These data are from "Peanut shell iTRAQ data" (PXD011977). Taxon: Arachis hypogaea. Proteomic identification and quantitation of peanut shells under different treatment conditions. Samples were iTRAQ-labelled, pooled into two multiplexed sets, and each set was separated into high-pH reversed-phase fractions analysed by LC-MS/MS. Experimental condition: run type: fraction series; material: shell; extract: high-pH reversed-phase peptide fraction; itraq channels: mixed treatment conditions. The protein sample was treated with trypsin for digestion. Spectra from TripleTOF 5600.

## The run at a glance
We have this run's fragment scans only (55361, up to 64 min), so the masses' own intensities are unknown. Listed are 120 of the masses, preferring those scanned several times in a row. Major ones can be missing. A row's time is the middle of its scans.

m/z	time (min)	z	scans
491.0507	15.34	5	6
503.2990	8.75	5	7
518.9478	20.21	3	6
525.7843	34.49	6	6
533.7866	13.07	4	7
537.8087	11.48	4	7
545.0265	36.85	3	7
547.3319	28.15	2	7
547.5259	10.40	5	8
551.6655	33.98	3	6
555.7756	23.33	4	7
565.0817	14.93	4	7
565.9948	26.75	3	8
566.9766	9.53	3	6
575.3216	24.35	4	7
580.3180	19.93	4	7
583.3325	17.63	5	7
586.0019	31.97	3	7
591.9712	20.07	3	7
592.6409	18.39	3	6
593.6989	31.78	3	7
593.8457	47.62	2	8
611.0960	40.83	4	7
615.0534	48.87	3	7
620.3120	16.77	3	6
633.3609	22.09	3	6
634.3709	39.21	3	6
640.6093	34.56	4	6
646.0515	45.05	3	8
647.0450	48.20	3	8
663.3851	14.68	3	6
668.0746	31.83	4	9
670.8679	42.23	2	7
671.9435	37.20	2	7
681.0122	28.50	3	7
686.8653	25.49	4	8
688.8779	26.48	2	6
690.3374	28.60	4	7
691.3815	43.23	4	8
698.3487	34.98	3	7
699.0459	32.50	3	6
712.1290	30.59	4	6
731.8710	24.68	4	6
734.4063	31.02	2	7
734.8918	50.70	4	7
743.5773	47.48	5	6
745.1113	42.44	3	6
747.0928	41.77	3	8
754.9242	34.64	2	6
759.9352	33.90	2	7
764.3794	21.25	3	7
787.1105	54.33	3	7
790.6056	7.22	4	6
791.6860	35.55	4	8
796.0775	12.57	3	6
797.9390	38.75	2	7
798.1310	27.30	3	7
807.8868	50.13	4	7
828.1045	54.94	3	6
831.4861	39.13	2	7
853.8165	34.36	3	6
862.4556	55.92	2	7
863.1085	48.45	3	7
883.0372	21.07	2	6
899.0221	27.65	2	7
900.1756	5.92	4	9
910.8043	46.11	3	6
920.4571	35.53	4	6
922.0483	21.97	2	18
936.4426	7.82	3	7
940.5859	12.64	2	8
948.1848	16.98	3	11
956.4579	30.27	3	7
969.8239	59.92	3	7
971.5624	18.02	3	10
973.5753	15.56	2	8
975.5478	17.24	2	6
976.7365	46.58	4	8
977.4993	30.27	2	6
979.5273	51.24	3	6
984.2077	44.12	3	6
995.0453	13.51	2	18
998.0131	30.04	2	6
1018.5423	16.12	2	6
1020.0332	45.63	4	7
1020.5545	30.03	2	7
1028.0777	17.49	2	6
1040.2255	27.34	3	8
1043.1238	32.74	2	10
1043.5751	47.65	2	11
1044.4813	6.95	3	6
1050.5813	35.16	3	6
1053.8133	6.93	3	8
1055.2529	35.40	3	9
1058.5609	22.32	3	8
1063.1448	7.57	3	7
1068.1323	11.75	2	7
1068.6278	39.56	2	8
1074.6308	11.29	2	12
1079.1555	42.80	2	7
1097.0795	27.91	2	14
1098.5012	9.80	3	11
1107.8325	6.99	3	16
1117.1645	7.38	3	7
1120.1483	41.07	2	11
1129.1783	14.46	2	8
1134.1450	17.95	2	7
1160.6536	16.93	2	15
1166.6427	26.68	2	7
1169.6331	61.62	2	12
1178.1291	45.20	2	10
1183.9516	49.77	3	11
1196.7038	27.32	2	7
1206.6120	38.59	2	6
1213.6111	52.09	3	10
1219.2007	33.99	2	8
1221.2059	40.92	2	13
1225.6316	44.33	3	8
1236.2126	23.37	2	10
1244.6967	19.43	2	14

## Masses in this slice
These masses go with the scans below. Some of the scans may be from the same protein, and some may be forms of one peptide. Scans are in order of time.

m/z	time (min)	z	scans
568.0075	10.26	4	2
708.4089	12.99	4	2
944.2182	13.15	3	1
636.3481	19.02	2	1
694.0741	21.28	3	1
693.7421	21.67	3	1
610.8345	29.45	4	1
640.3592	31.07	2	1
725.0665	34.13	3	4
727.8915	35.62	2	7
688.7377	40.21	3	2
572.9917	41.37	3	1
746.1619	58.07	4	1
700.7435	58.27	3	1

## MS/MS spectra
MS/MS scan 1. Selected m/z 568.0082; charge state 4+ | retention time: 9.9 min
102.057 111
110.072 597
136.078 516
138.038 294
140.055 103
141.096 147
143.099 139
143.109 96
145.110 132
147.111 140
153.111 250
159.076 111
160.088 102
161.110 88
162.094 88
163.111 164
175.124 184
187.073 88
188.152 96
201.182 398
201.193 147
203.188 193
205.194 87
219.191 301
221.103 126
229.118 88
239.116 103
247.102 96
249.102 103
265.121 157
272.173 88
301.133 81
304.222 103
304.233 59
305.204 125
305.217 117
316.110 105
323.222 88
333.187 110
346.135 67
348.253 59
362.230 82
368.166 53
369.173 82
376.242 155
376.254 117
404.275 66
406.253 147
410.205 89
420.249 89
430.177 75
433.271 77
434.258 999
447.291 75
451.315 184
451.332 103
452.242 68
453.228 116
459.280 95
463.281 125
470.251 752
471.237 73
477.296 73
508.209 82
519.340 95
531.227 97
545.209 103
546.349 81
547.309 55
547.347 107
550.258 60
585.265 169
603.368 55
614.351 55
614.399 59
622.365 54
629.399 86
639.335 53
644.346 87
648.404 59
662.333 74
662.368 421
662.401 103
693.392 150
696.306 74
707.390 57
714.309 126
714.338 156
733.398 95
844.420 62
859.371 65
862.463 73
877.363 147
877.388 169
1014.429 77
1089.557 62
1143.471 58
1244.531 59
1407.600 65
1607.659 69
Marked peaks: 333.187: y3+ +TGR | 470.251: y4+ +H | 585.265: y5+ +N[Deamidated] | 714.309: y6+ +E | 877.388: y7+ +Y | 1014.429: y8+ +H | 1143.471: y9+ +E | 1244.531: y10+ +T | 1407.600: y11+ +Y | 1607.659: y13+ +AE | 434.258: b1+ +[iTRAQ8plex]-E | 547.347: b2+ +L | 662.368: b3+ +D | 733.398: b4+ +A | 862.463: b5+ +E | 452.242: y4-H2O+ | 453.228: y4-NH3+ | 696.306: y6-H2O+ | 859.371: y7-H2O+ | 644.346: b3-H2O+ | 844.420: b5-H2O+ | 406.253: a1+ | 519.340: a2+ | 102.057: E immonium | 110.072: H immonium | 136.078: Y immonium
Peptide call: [iTRAQ8plex]-ELDAEYTEHYEN[Deamidated]HTGR (confidence 0.99)
Source protein: Glycosyltransferase (Ahy_A03g011357, A0A445DQH5)

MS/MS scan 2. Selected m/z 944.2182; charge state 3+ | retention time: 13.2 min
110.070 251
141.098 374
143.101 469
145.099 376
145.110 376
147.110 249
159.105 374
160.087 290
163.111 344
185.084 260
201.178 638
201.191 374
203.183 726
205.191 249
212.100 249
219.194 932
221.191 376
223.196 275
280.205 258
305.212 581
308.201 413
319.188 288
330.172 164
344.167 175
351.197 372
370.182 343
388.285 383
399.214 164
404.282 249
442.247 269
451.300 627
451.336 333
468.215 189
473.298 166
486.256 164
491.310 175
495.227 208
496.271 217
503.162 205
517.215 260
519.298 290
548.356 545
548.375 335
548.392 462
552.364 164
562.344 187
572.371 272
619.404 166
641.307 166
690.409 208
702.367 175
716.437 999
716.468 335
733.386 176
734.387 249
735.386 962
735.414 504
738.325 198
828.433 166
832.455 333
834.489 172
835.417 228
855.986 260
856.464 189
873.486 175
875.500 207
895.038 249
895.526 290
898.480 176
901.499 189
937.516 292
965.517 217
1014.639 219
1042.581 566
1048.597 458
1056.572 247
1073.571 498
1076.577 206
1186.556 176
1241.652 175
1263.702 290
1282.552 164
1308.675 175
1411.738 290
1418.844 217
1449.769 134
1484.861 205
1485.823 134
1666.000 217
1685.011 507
Marked peaks: 548.375: y2+ +PK[iTRAQ8plex] | 619.404: y3+ +A | 716.468: y4+ +P | 895.038: y12++ | 735.414: b3+ +[Acetyl]-MEK[iTRAQ8plex] | 832.455: b4+ +P | 1042.581: b6+ +PI | 1411.738: b10+ | 305.212: intact tag
Peptide call: [Acetyl]-MEK[iTRAQ8plex]PPIPNASPSSK[iTRAQ8plex]PAPK[iTRAQ8plex] (confidence 0.90)
Source protein: Uncharacterized protein (Ahy_B08g090036, A0A444XZG5)

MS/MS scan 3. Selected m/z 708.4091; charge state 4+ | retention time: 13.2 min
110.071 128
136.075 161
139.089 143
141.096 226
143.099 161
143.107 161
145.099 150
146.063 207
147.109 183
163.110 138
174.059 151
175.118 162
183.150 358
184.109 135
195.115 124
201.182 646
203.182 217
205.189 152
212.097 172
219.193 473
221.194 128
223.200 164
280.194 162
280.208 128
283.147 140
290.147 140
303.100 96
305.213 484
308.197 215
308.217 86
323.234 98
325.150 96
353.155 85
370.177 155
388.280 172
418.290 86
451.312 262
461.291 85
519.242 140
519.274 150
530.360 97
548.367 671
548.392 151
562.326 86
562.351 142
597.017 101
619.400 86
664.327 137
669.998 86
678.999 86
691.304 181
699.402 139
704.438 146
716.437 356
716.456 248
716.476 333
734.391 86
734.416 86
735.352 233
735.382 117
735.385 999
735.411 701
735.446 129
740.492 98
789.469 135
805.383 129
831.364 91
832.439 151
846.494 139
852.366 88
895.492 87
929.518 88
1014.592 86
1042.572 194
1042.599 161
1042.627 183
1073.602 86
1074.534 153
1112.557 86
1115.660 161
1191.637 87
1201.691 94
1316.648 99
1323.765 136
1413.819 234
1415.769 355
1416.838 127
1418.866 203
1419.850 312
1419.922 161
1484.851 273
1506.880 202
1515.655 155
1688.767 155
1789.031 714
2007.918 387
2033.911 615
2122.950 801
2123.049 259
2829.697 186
The same neutral mass as scan 2, at another charge and at about the same time. Recurring here: scan 2's b3+, b4+, b6+, y2+, y3+ and y4+.
Marked peaks: 451.312: y1+ +K[iTRAQ8plex] | 548.367: y2+ +P | 619.400: y3+ +A | 716.456: y4+ +P | 1419.850: y8+ | 1506.880: y9+ +S | 789.469: y10++ +A | 846.494: y11++ +N | 1789.031: y12+ +P | 597.017: y12+++ | 699.402: y15+++ +PPI | 174.059: b1+ +[Acetyl]-M | 303.100: b2+ +E | 735.411: b3+ +K[iTRAQ8plex] | 832.439: b4+ +P | 929.518: b5+ +P | 1042.599: b6+ +I | 530.360: y2-H2O+ | 146.063: a1+ | 1014.592: a6+ | 308.197: internal-PPI | 740.492: internal-K[iTRAQ8plex]PPI | 305.213: intact tag
Peptide call: [Acetyl]-MEK[iTRAQ8plex]PPIPNASPSSK[iTRAQ8plex]PAPK[iTRAQ8plex] (confidence 0.99)
Source protein: Uncharacterized protein (Ahy_B08g090036, A0A444XZG5)

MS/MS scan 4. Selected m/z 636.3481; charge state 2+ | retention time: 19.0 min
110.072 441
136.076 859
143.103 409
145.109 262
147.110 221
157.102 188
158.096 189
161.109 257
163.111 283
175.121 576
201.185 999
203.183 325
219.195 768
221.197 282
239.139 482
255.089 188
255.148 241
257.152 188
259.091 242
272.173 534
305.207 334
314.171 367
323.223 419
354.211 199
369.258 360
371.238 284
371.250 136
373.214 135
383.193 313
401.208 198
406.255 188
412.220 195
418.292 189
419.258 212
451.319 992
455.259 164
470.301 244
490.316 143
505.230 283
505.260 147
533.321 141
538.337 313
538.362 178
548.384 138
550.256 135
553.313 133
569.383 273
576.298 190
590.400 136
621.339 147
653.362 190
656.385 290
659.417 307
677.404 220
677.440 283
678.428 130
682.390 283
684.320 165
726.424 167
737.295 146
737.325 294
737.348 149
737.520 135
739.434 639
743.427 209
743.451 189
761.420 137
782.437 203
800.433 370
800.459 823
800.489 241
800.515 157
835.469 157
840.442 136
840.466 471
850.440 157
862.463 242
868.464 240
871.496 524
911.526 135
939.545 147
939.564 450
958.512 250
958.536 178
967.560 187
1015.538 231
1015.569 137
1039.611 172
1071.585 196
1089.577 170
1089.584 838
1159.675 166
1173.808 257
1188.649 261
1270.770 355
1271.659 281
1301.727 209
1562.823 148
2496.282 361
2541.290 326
Marked peaks: 175.121: y1+ +R | 272.173: y2+ +P | 371.238: y3+ +V | 470.301: y4+ +V | 569.383: y5+ +V | 743.451: y7+ +SS | 800.459: y8+ +G | 871.496: y9+ +A | 958.536: y10+ +S | 1015.538: y11+ +G | 257.152: b2+ +[Acetyl]-TL | 314.171: b3+ +G | 401.208: b4+ +S | 255.148: y2-NH3+ | 354.211: y3-NH3+ | 726.424: y7-NH3+ | 782.437: y8-H2O+ | 239.139: b2-H2O+ | 383.193: b4-H2O+
Peptide call: [Acetyl]-TLGSAGSSVVVPR (confidence 0.99)
Source protein: UBC core domain-containing protein (Ahy_A02g005656, A0A445E7J6)

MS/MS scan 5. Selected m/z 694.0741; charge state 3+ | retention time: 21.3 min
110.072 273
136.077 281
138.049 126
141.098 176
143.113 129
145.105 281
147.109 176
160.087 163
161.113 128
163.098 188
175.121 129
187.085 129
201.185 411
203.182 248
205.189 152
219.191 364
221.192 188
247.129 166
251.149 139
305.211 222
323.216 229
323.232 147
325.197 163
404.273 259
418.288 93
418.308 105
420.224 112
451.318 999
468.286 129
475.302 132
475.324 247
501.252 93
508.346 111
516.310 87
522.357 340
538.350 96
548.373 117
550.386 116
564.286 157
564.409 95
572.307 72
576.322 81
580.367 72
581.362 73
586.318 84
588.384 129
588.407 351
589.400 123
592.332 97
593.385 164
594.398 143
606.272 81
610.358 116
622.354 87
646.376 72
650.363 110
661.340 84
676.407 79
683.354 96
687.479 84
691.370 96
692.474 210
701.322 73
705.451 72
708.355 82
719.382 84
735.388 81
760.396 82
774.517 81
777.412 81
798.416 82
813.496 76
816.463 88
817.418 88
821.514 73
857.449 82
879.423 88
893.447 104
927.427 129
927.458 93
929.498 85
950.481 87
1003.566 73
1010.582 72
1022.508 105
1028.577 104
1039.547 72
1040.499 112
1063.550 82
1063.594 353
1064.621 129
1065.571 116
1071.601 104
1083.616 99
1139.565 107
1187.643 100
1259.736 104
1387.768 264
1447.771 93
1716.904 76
Marked peaks: 451.318: y1+ +K[iTRAQ8plex] | 522.357: y2+ +A | 593.385: y3+ +A | 692.474: y4+ +V | 821.514: y5+ +Q[Deamidated] | 610.358: y9++ | 404.273: b1+ +[iTRAQ8plex]-V | 475.324: b2+ +A | 588.407: b3+ +I | 687.479: b4+ +V | 774.517: b5+ +S | 1063.594: b8+ +SSD | 1259.736: b10+ +PV
Peptide call: [iTRAQ8plex]-VAIVSSSDPVQ[Deamidated]VAAK[iTRAQ8plex] (confidence 0.60) / [iTRAQ8plex]-VAIVSSSDPVQVAAK[iTRAQ8plex] selected as M+1 (confidence 0.30)
Source protein: CBS domain-containing protein (Ahy_B08g089189, A0A444XX19)

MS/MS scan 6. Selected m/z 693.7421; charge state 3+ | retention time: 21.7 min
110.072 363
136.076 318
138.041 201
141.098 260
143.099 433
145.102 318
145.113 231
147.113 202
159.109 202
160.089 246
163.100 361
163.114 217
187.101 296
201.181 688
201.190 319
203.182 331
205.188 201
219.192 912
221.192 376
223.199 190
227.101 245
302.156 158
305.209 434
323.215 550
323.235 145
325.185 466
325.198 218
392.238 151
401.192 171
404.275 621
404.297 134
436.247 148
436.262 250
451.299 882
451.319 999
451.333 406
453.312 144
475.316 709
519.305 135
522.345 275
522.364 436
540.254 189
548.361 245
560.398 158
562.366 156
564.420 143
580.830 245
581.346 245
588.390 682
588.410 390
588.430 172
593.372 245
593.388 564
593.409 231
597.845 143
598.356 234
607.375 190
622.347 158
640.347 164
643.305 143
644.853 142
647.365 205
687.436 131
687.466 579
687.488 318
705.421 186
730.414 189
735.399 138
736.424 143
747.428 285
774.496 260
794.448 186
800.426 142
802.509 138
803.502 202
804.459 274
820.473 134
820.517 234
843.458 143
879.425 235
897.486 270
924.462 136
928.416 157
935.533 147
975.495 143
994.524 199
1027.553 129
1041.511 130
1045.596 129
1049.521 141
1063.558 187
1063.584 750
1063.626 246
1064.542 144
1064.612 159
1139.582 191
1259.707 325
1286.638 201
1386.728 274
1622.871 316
Marked peaks: 451.319: y1+ +K[iTRAQ8plex] | 522.345: y2+ +A | 593.388: y3+ +A | 820.517: y5+ +QV | 404.275: b1+ +[iTRAQ8plex]-V | 475.316: b2+ +A | 588.410: b3+ +I | 687.466: b4+ +V | 774.496: b5+ +S | 1063.584: b8+ +SSD | 1259.707: b10+ +PV | 803.502: y5-NH3+ | 644.853: y10-NH3++ | 794.448: y13-NH3++ | 560.398: a3+ | 325.185: internal-PVQ | 305.209: intact tag
Peptide call: [iTRAQ8plex]-VAIVSSSDPVQVAAK[iTRAQ8plex] (confidence 0.99)
Source protein: CBS domain-containing protein (Ahy_B08g089189, A0A444XX19)

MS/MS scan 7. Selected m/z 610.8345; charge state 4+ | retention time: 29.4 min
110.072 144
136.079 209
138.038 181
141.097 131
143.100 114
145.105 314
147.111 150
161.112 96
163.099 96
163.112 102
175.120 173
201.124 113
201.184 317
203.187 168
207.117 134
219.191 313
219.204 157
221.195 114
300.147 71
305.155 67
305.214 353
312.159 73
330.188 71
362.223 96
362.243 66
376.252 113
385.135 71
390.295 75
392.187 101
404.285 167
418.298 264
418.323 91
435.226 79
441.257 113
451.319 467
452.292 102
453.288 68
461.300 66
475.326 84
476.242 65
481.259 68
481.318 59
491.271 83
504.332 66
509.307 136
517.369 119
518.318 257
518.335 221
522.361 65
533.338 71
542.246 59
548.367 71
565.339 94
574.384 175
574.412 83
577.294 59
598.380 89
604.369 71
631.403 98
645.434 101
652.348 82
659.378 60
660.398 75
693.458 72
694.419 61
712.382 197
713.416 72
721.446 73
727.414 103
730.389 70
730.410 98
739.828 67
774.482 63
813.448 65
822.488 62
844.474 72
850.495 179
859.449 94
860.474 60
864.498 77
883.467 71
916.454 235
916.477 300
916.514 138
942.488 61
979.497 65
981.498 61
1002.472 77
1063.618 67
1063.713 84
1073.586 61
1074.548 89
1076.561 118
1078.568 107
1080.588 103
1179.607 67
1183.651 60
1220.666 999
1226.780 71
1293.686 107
Marked peaks: 451.319: y1+ +K[iTRAQ8plex] | 598.380: y2+ +F | 864.498: y4+ +HE | 979.497: y5+ +N[Deamidated] | 1293.686: y8+ +NSI | 418.298: b1+ +[iTRAQ8plex]-I | 517.369: b2+ +V | 574.384: b3+ +G | 721.446: b4+ +F | 850.495: b5+ +E | 481.259: y5-H2O++ | 390.295: a1+ | 693.458: a4+ | 1220.666: parent++ | 110.072: H immonium | 305.214: intact tag
Peptide call: [iTRAQ8plex]-IVGFEVTPNSIN[Deamidated]HEFK[iTRAQ8plex] (confidence 0.60) / [iTRAQ8plex]-IVGFEVTPN[Deamidated]SINHEFK[iTRAQ8plex] (confidence 0.20) / [iTRAQ8plex]-IVGFEVTPNSINHEFK[iTRAQ8plex] selected as M+1 (confidence 0.15)
Source protein: Transmembrane 9 superfamily member (Ahy_B09g095194, A0A444XD67)

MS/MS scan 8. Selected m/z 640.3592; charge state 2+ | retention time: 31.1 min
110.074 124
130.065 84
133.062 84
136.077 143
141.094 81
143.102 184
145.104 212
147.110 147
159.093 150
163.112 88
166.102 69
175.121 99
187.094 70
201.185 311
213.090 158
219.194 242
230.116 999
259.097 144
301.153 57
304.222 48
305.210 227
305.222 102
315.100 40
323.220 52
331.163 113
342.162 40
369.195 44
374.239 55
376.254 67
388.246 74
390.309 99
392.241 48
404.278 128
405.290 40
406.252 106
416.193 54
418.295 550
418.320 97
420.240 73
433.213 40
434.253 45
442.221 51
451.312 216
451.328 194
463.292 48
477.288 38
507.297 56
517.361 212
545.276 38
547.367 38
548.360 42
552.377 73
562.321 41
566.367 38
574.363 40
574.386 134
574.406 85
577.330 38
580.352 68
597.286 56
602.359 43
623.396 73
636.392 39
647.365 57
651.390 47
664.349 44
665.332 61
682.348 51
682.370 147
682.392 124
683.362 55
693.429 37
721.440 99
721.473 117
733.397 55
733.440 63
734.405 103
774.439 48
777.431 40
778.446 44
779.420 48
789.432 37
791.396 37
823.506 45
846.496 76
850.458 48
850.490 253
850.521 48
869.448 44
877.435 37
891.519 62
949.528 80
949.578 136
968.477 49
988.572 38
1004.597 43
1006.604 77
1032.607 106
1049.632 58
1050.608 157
Marked peaks: 133.062: y1+ +N | 230.116: y2+ +P | 331.163: y3+ +T | 418.295: b1+ +[iTRAQ8plex]-I | 517.361: b2+ +V | 574.386: b3+ +G | 850.490: b5+ +FE | 949.578: b6+ +V | 1050.608: b7+ +T | 213.090: y2-NH3+ | 1032.607: b7-H2O+ | 390.309: a1+ | 305.210: intact tag
Peptide call: [iTRAQ8plex]-IVGFEVTPN (confidence 0.99)
Source protein: Transmembrane 9 superfamily member (Ahy_B09g095194, A0A444XD67)

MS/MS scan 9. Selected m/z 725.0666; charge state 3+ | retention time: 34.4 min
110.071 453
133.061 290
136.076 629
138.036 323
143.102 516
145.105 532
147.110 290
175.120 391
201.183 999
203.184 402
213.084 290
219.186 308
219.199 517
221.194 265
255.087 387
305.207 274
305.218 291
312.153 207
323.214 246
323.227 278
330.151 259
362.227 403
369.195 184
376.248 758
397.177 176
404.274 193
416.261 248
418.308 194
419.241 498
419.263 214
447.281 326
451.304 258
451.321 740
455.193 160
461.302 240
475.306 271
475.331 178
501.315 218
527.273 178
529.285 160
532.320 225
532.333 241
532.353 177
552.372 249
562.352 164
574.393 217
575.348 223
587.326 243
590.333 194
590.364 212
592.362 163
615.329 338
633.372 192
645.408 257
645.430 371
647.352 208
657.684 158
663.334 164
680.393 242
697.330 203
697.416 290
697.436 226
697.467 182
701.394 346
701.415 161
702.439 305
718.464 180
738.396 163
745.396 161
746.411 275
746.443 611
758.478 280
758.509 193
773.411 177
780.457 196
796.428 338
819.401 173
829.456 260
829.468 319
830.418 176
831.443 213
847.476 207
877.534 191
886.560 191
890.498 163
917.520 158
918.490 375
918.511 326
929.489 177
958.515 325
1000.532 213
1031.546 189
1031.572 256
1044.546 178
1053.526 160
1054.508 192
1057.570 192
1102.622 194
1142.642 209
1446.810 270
Marked peaks: 175.120: y1+ +R | 416.261: y3+ +LQ | 701.394: y6+ +GVE | 929.489: y8+ +VE | 1000.532: y9+ +A | 376.248: b1+ +[iTRAQ8plex]-A | 447.281: b2+ +A | 575.348: b3+ +Q | 918.490: b7+ | 1031.572: b8+ +I | 1102.622: b9+ +A | 829.456: b6-H2O+ | 830.418: b6-NH3+ | 890.498: a7+
Peptide call: [iTRAQ8plex]-AAQQGSAIAAAVEGVELQR (confidence 0.90)
Source protein: CBS domain-containing protein (Ahy_B08g089189, A0A444XX19)

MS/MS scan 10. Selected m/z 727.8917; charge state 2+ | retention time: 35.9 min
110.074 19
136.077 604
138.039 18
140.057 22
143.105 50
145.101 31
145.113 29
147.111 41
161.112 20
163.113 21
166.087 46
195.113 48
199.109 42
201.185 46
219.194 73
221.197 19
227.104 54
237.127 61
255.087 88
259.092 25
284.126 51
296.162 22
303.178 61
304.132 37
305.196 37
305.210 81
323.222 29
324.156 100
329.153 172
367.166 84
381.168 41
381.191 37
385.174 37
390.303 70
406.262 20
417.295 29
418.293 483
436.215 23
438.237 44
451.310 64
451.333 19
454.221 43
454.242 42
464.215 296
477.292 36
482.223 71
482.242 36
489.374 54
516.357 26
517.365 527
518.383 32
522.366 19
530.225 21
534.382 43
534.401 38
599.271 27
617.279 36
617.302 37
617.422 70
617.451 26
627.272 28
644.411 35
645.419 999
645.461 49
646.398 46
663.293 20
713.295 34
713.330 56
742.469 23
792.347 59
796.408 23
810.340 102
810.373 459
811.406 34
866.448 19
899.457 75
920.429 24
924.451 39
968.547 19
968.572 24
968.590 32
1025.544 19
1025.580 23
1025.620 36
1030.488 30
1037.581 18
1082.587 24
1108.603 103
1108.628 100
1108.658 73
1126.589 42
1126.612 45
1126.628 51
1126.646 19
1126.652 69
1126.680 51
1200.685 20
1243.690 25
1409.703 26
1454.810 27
Marked peaks: 166.087: y1+ +F | 329.153: y2+ +Y | 810.373: y7+ | 418.293: b1+ +[iTRAQ8plex]-L | 517.365: b2+ +V | 645.419: b3+ +Q | 742.469: b4+ +P | 968.572: b6+ +PE | 1025.580: b7+ +G | 1126.646: b8+ +T | 792.347: y7-H2O+ | 920.429: y8-H2O+ | 1108.628: b8-H2O+ | 390.303: a1+ | 489.374: a2+ | 617.422: a3+ | 195.113: internal-PP | 199.109: internal-PE-CO | 227.104: internal-PE | 284.126: internal-PEG | 324.156: internal-PPE | 385.174: internal-PEGT | 482.223: internal-PPEGT | 136.077: Y immonium | 305.210: intact tag
Peptide call: [iTRAQ8plex]-LVQPPEGTYF (confidence 0.99)
Source protein: UBC core domain-containing protein (Ahy_A02g005656, A0A445E7J6)

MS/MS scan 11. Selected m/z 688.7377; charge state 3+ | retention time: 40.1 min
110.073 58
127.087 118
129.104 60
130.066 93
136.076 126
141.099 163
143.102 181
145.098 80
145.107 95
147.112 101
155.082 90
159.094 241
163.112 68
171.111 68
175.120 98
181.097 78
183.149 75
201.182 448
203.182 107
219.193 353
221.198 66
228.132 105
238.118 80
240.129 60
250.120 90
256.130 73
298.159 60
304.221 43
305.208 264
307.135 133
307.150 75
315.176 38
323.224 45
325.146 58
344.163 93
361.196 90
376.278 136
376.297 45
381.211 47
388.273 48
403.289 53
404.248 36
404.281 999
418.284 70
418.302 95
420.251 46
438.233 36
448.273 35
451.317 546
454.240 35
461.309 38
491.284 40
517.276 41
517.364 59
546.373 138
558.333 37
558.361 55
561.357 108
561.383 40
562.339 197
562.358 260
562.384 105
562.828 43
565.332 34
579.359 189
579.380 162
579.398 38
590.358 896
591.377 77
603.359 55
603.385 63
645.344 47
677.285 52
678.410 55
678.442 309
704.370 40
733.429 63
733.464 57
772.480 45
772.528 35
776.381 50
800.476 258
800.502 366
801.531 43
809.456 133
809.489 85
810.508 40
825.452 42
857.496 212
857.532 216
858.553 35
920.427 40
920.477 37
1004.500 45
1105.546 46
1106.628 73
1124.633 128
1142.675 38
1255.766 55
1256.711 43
Marked peaks: 451.317: y1+ +K[iTRAQ8plex] | 579.380: y2+ +Q | 678.442: y3+ +V | 809.489: y4+ +M | 404.281: b1+ +[iTRAQ8plex]-V | 590.358: b2+ +W | 800.502: b4+ +PI | 857.532: b5+ +G | 1124.633: b8-H2O+ | 562.358: a2+ | 238.118: internal-GPT-H2O | 256.130: internal-GPT | 159.094: W immonium
Peptide call: [iTRAQ8plex]-VWPIGPTSLMVQK[iTRAQ8plex] (confidence 0.99)
Source protein: Glycosyltransferase (Ahy_A03g011357, A0A445DQH5)

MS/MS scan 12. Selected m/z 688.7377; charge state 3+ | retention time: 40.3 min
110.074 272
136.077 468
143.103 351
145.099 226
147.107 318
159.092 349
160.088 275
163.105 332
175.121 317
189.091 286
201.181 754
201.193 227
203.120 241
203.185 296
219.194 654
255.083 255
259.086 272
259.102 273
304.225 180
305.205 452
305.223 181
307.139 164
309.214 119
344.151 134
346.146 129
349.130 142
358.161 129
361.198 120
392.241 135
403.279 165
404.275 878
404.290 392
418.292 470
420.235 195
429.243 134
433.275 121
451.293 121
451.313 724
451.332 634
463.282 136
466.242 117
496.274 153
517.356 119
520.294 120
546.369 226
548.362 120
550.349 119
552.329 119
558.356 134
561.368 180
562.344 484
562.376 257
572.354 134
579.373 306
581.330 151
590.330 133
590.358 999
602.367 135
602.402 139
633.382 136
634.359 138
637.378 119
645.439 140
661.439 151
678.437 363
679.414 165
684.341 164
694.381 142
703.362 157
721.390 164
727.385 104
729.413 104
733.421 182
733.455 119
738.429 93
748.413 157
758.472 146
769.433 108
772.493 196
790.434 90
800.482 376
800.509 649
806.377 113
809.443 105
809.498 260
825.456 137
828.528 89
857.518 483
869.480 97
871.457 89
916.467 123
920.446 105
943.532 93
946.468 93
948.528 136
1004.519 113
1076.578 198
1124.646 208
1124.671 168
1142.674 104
The same precursor as scan 11 and at about the same time. The peaks in common include scan 11's b1+, b2+, b4+, b5+, y1+, y2+, y3+ and y4+.
Marked peaks: 451.313: y1+ +K[iTRAQ8plex] | 579.373: y2+ +Q | 678.437: y3+ +V | 809.498: y4+ +M | 404.275: b1+ +[iTRAQ8plex]-V | 590.358: b2+ +W | 800.509: b4+ +PI | 857.518: b5+ +G | 562.344: y2-NH3+ | 729.413: y11-NH3++ | 572.354: b2-H2O+ | 1124.646: b8-H2O+ | 562.376: a2+ | 772.493: a4+ | 159.092: W immonium
Peptide call: [iTRAQ8plex]-VWPIGPTSLMVQK[iTRAQ8plex] (confidence 0.99)
Source protein: Glycosyltransferase (Ahy_A03g011357, A0A445DQH5)

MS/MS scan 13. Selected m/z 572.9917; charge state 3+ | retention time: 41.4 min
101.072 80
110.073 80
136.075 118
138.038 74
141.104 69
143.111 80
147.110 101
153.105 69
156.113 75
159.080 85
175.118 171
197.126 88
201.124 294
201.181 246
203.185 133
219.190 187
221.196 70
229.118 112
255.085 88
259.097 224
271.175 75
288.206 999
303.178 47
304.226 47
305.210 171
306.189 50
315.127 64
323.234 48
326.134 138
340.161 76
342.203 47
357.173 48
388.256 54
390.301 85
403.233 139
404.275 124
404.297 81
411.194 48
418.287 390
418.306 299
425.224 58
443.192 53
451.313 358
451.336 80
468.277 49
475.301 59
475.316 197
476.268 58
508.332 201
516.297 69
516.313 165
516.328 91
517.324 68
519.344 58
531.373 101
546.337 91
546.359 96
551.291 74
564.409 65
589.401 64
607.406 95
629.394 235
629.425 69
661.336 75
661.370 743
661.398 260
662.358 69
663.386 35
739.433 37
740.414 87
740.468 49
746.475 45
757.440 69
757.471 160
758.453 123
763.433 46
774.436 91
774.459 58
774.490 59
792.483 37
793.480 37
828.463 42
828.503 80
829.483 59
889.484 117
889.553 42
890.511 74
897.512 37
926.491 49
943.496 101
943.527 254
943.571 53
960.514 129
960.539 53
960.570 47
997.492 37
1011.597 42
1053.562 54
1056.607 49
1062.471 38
Marked peaks: 175.118: y1+ +R | 288.206: y2+ +I | 403.233: y3+ +D | 516.313: y4+ +L | 629.394: y5+ +L | 757.471: y6+ +Q | 828.503: y7+ +A | 943.527: y8+ +N[Deamidated] | 1056.607: y9+ +L | 475.316: b2+ +[iTRAQ8plex]-LG | 546.359: b3+ +A | 661.370: b4+ +D | 774.459: b5+ +L | 889.484: b6+ +N[Deamidated] | 960.539: b7+ +A | 271.175: y2-NH3+ | 739.433: y6-H2O+ | 926.491: y8-NH3+ | 943.496: b7-NH3+ | 390.301: a1+ | 746.475: a5+ | 342.203: internal-LLD | 101.072: Q immonium
Peptide call: [iTRAQ8plex]-LGADLN[Deamidated]AQLLDIR (confidence 0.90) / [iTRAQ8plex]-LGADLNAQ[Deamidated]LLDIR (confidence 0.05)
Source protein: Rhodanese domain-containing protein (Ahy_A08g041076, A0A445C1K3)

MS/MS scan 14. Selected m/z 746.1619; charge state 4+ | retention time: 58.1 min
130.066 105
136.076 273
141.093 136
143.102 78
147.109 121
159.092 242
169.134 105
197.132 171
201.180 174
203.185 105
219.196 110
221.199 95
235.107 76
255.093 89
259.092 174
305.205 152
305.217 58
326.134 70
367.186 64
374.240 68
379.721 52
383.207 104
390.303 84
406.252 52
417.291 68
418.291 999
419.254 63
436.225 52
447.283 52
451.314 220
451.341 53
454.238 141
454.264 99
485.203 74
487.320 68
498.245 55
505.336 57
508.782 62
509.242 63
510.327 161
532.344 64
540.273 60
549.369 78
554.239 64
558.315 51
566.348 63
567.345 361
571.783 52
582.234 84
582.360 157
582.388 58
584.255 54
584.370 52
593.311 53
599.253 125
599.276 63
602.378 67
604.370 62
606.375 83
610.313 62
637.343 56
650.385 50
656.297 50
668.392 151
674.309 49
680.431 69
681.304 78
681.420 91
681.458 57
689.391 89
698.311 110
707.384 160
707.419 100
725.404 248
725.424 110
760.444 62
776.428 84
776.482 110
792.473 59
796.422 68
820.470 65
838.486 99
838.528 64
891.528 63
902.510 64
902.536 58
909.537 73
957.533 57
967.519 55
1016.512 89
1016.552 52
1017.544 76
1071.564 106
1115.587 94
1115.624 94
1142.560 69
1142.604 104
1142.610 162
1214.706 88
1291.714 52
Marked peaks: 451.314: y1+ +K[iTRAQ8plex] | 582.360: y2+ +M | 681.420: y3+ +V | 406.252: b1+ +[iTRAQ8plex]-T | 505.336: b2+ +V | 606.375: b3+ +T | 707.419: b4+ +T | 957.533: b6+ +SY | 1071.564: b7+ +N | 1142.604: b8+ +A | 792.473: y4-NH3+ | 725.404: y11-NH3++ | 487.320: b2-H2O+ | 136.076: Y immonium
Peptide call: [iTRAQ8plex]-TVTTSYNALFLGSAN[Deamidated]TLLQVMK[iTRAQ8plex] (confidence 0.45) / [iTRAQ8plex]-TVTTSYNALFLGSANTLLQVMK[iTRAQ8plex] selected as M+1 (confidence 0.40) / [iTRAQ8plex]-TVTTSYNALFLGSANTLLQ[Deamidated]VMK[iTRAQ8plex] (confidence 0.05)
Source protein: FAD-binding PCMH-type domain-containing protein (Ahy_B03g062117, A0A444ZT41)

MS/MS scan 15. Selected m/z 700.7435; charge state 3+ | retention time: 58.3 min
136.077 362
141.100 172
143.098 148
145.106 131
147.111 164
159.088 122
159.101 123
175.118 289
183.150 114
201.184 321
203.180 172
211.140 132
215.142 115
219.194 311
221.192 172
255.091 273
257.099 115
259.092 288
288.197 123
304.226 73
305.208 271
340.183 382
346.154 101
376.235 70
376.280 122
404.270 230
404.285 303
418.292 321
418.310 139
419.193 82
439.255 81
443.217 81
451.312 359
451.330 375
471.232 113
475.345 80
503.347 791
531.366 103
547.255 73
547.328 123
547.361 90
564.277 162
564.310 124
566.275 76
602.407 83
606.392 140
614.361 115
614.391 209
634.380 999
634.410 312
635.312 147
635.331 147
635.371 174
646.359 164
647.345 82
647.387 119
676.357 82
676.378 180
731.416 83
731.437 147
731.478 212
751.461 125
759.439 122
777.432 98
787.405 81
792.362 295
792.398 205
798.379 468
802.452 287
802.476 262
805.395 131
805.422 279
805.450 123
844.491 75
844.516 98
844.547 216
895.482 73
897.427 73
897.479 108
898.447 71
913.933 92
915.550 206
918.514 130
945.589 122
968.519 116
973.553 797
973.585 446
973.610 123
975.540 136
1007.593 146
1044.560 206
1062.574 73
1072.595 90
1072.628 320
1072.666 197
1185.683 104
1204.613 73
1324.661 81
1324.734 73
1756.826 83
Marked peaks: 451.312: y1+ +K[iTRAQ8plex] | 614.391: y2+ +Y | 802.452: y4+ +TS | 915.550: y5+ +L | 404.285: b1+ +[iTRAQ8plex]-V | 503.347: b2+ +V | 634.380: b3+ +M | 731.437: b4+ +P | 844.516: b5+ +L | 973.585: b6+ +E | 1072.628: b7+ +V | 376.280: a1+ | 475.345: a2+ | 606.392: a3+ | 340.183: internal-PLE | 439.255: internal-PLEV | 136.077: Y immonium | 305.208: intact tag
Peptide call: [iTRAQ8plex]-VVMPLEVLLTSYK[iTRAQ8plex] (confidence 0.99)
Source protein: Uncharacterized protein (Ahy_A08g041097, A0A445C1N2)

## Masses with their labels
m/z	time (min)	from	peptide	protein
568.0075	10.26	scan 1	[iTRAQ8plex]-ELDAEYTEHYEN[Deamidated]HTGR	Glycosyltransferase (A0A445DQH5)
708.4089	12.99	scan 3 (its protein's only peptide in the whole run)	[Acetyl]-MEK[iTRAQ8plex]PPIPNASPSSK[iTRAQ8plex]PAPK[iTRAQ8plex]	Uncharacterized protein (A0A444XZG5) (rests on one peptide)
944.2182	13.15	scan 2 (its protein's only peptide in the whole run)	[Acetyl]-MEK[iTRAQ8plex]PPIPNASPSSK[iTRAQ8plex]PAPK[iTRAQ8plex]	Uncharacterized protein (A0A444XZG5) (rests on one peptide)
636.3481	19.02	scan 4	[Acetyl]-TLGSAGSSVVVPR	UBC core domain-containing protein (A0A445E7J6)
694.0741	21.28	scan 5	[iTRAQ8plex]-VAIVSSSDPVQ[Deamidated]VAAK[iTRAQ8plex] (uncertain)	CBS domain-containing protein (A0A444XX19)
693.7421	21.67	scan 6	[iTRAQ8plex]-VAIVSSSDPVQVAAK[iTRAQ8plex]	CBS domain-containing protein (A0A444XX19)
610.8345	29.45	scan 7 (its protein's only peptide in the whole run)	[iTRAQ8plex]-IVGFEVTPNSIN[Deamidated]HEFK[iTRAQ8plex] (modification uncertain)	Transmembrane 9 superfamily member (A0A444XD67) (rests on one peptide)
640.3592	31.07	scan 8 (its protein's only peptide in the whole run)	[iTRAQ8plex]-IVGFEVTPN	Transmembrane 9 superfamily member (A0A444XD67) (rests on one peptide)
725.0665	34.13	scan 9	[iTRAQ8plex]-AAQQGSAIAAAVEGVELQR	CBS domain-containing protein (A0A444XX19)
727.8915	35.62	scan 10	[iTRAQ8plex]-LVQPPEGTYF	UBC core domain-containing protein (A0A445E7J6)
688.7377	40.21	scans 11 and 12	[iTRAQ8plex]-VWPIGPTSLMVQK[iTRAQ8plex]	Glycosyltransferase (A0A445DQH5)
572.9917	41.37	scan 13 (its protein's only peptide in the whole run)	[iTRAQ8plex]-LGADLN[Deamidated]AQLLDIR (site uncertain)	Rhodanese domain-containing protein (A0A445C1K3) (rests on one peptide)
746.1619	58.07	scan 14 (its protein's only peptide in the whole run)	[iTRAQ8plex]-TVTTSYNALFLGSAN[Deamidated]TLLQVMK[iTRAQ8plex] (uncertain)	FAD-binding PCMH-type domain-containing protein (A0A444ZT41) (rests on one peptide)
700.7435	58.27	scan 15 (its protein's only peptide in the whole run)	[iTRAQ8plex]-VVMPLEVLLTSYK[iTRAQ8plex]	Uncharacterized protein (A0A445C1N2) (rests on one peptide)

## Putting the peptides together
- Scans 1, 11 and 12: 2 peptides of Glycosyltransferase (Ahy_A03g011357, A0A445DQH5). These scans cover residues 237-252 and 254-266 of its 510 residues.
- Scans 4 and 10: 2 peptides of UBC core domain-containing protein (Ahy_A02g005656, A0A445E7J6). These scans cover residues 2-14 and 137-146 of its 146 residues.
- Scans 5, 6 and 9: 2 peptides of CBS domain-containing protein (Ahy_B08g089189, A0A444XX19). These scans cover residues 175-193 and 226-240 of its 569 residues.
- Scans 7 and 8: 2 peptides of Transmembrane 9 superfamily member (Ahy_B09g095194, A0A444XD67). These scans cover residues 280-295 of its 724 residues.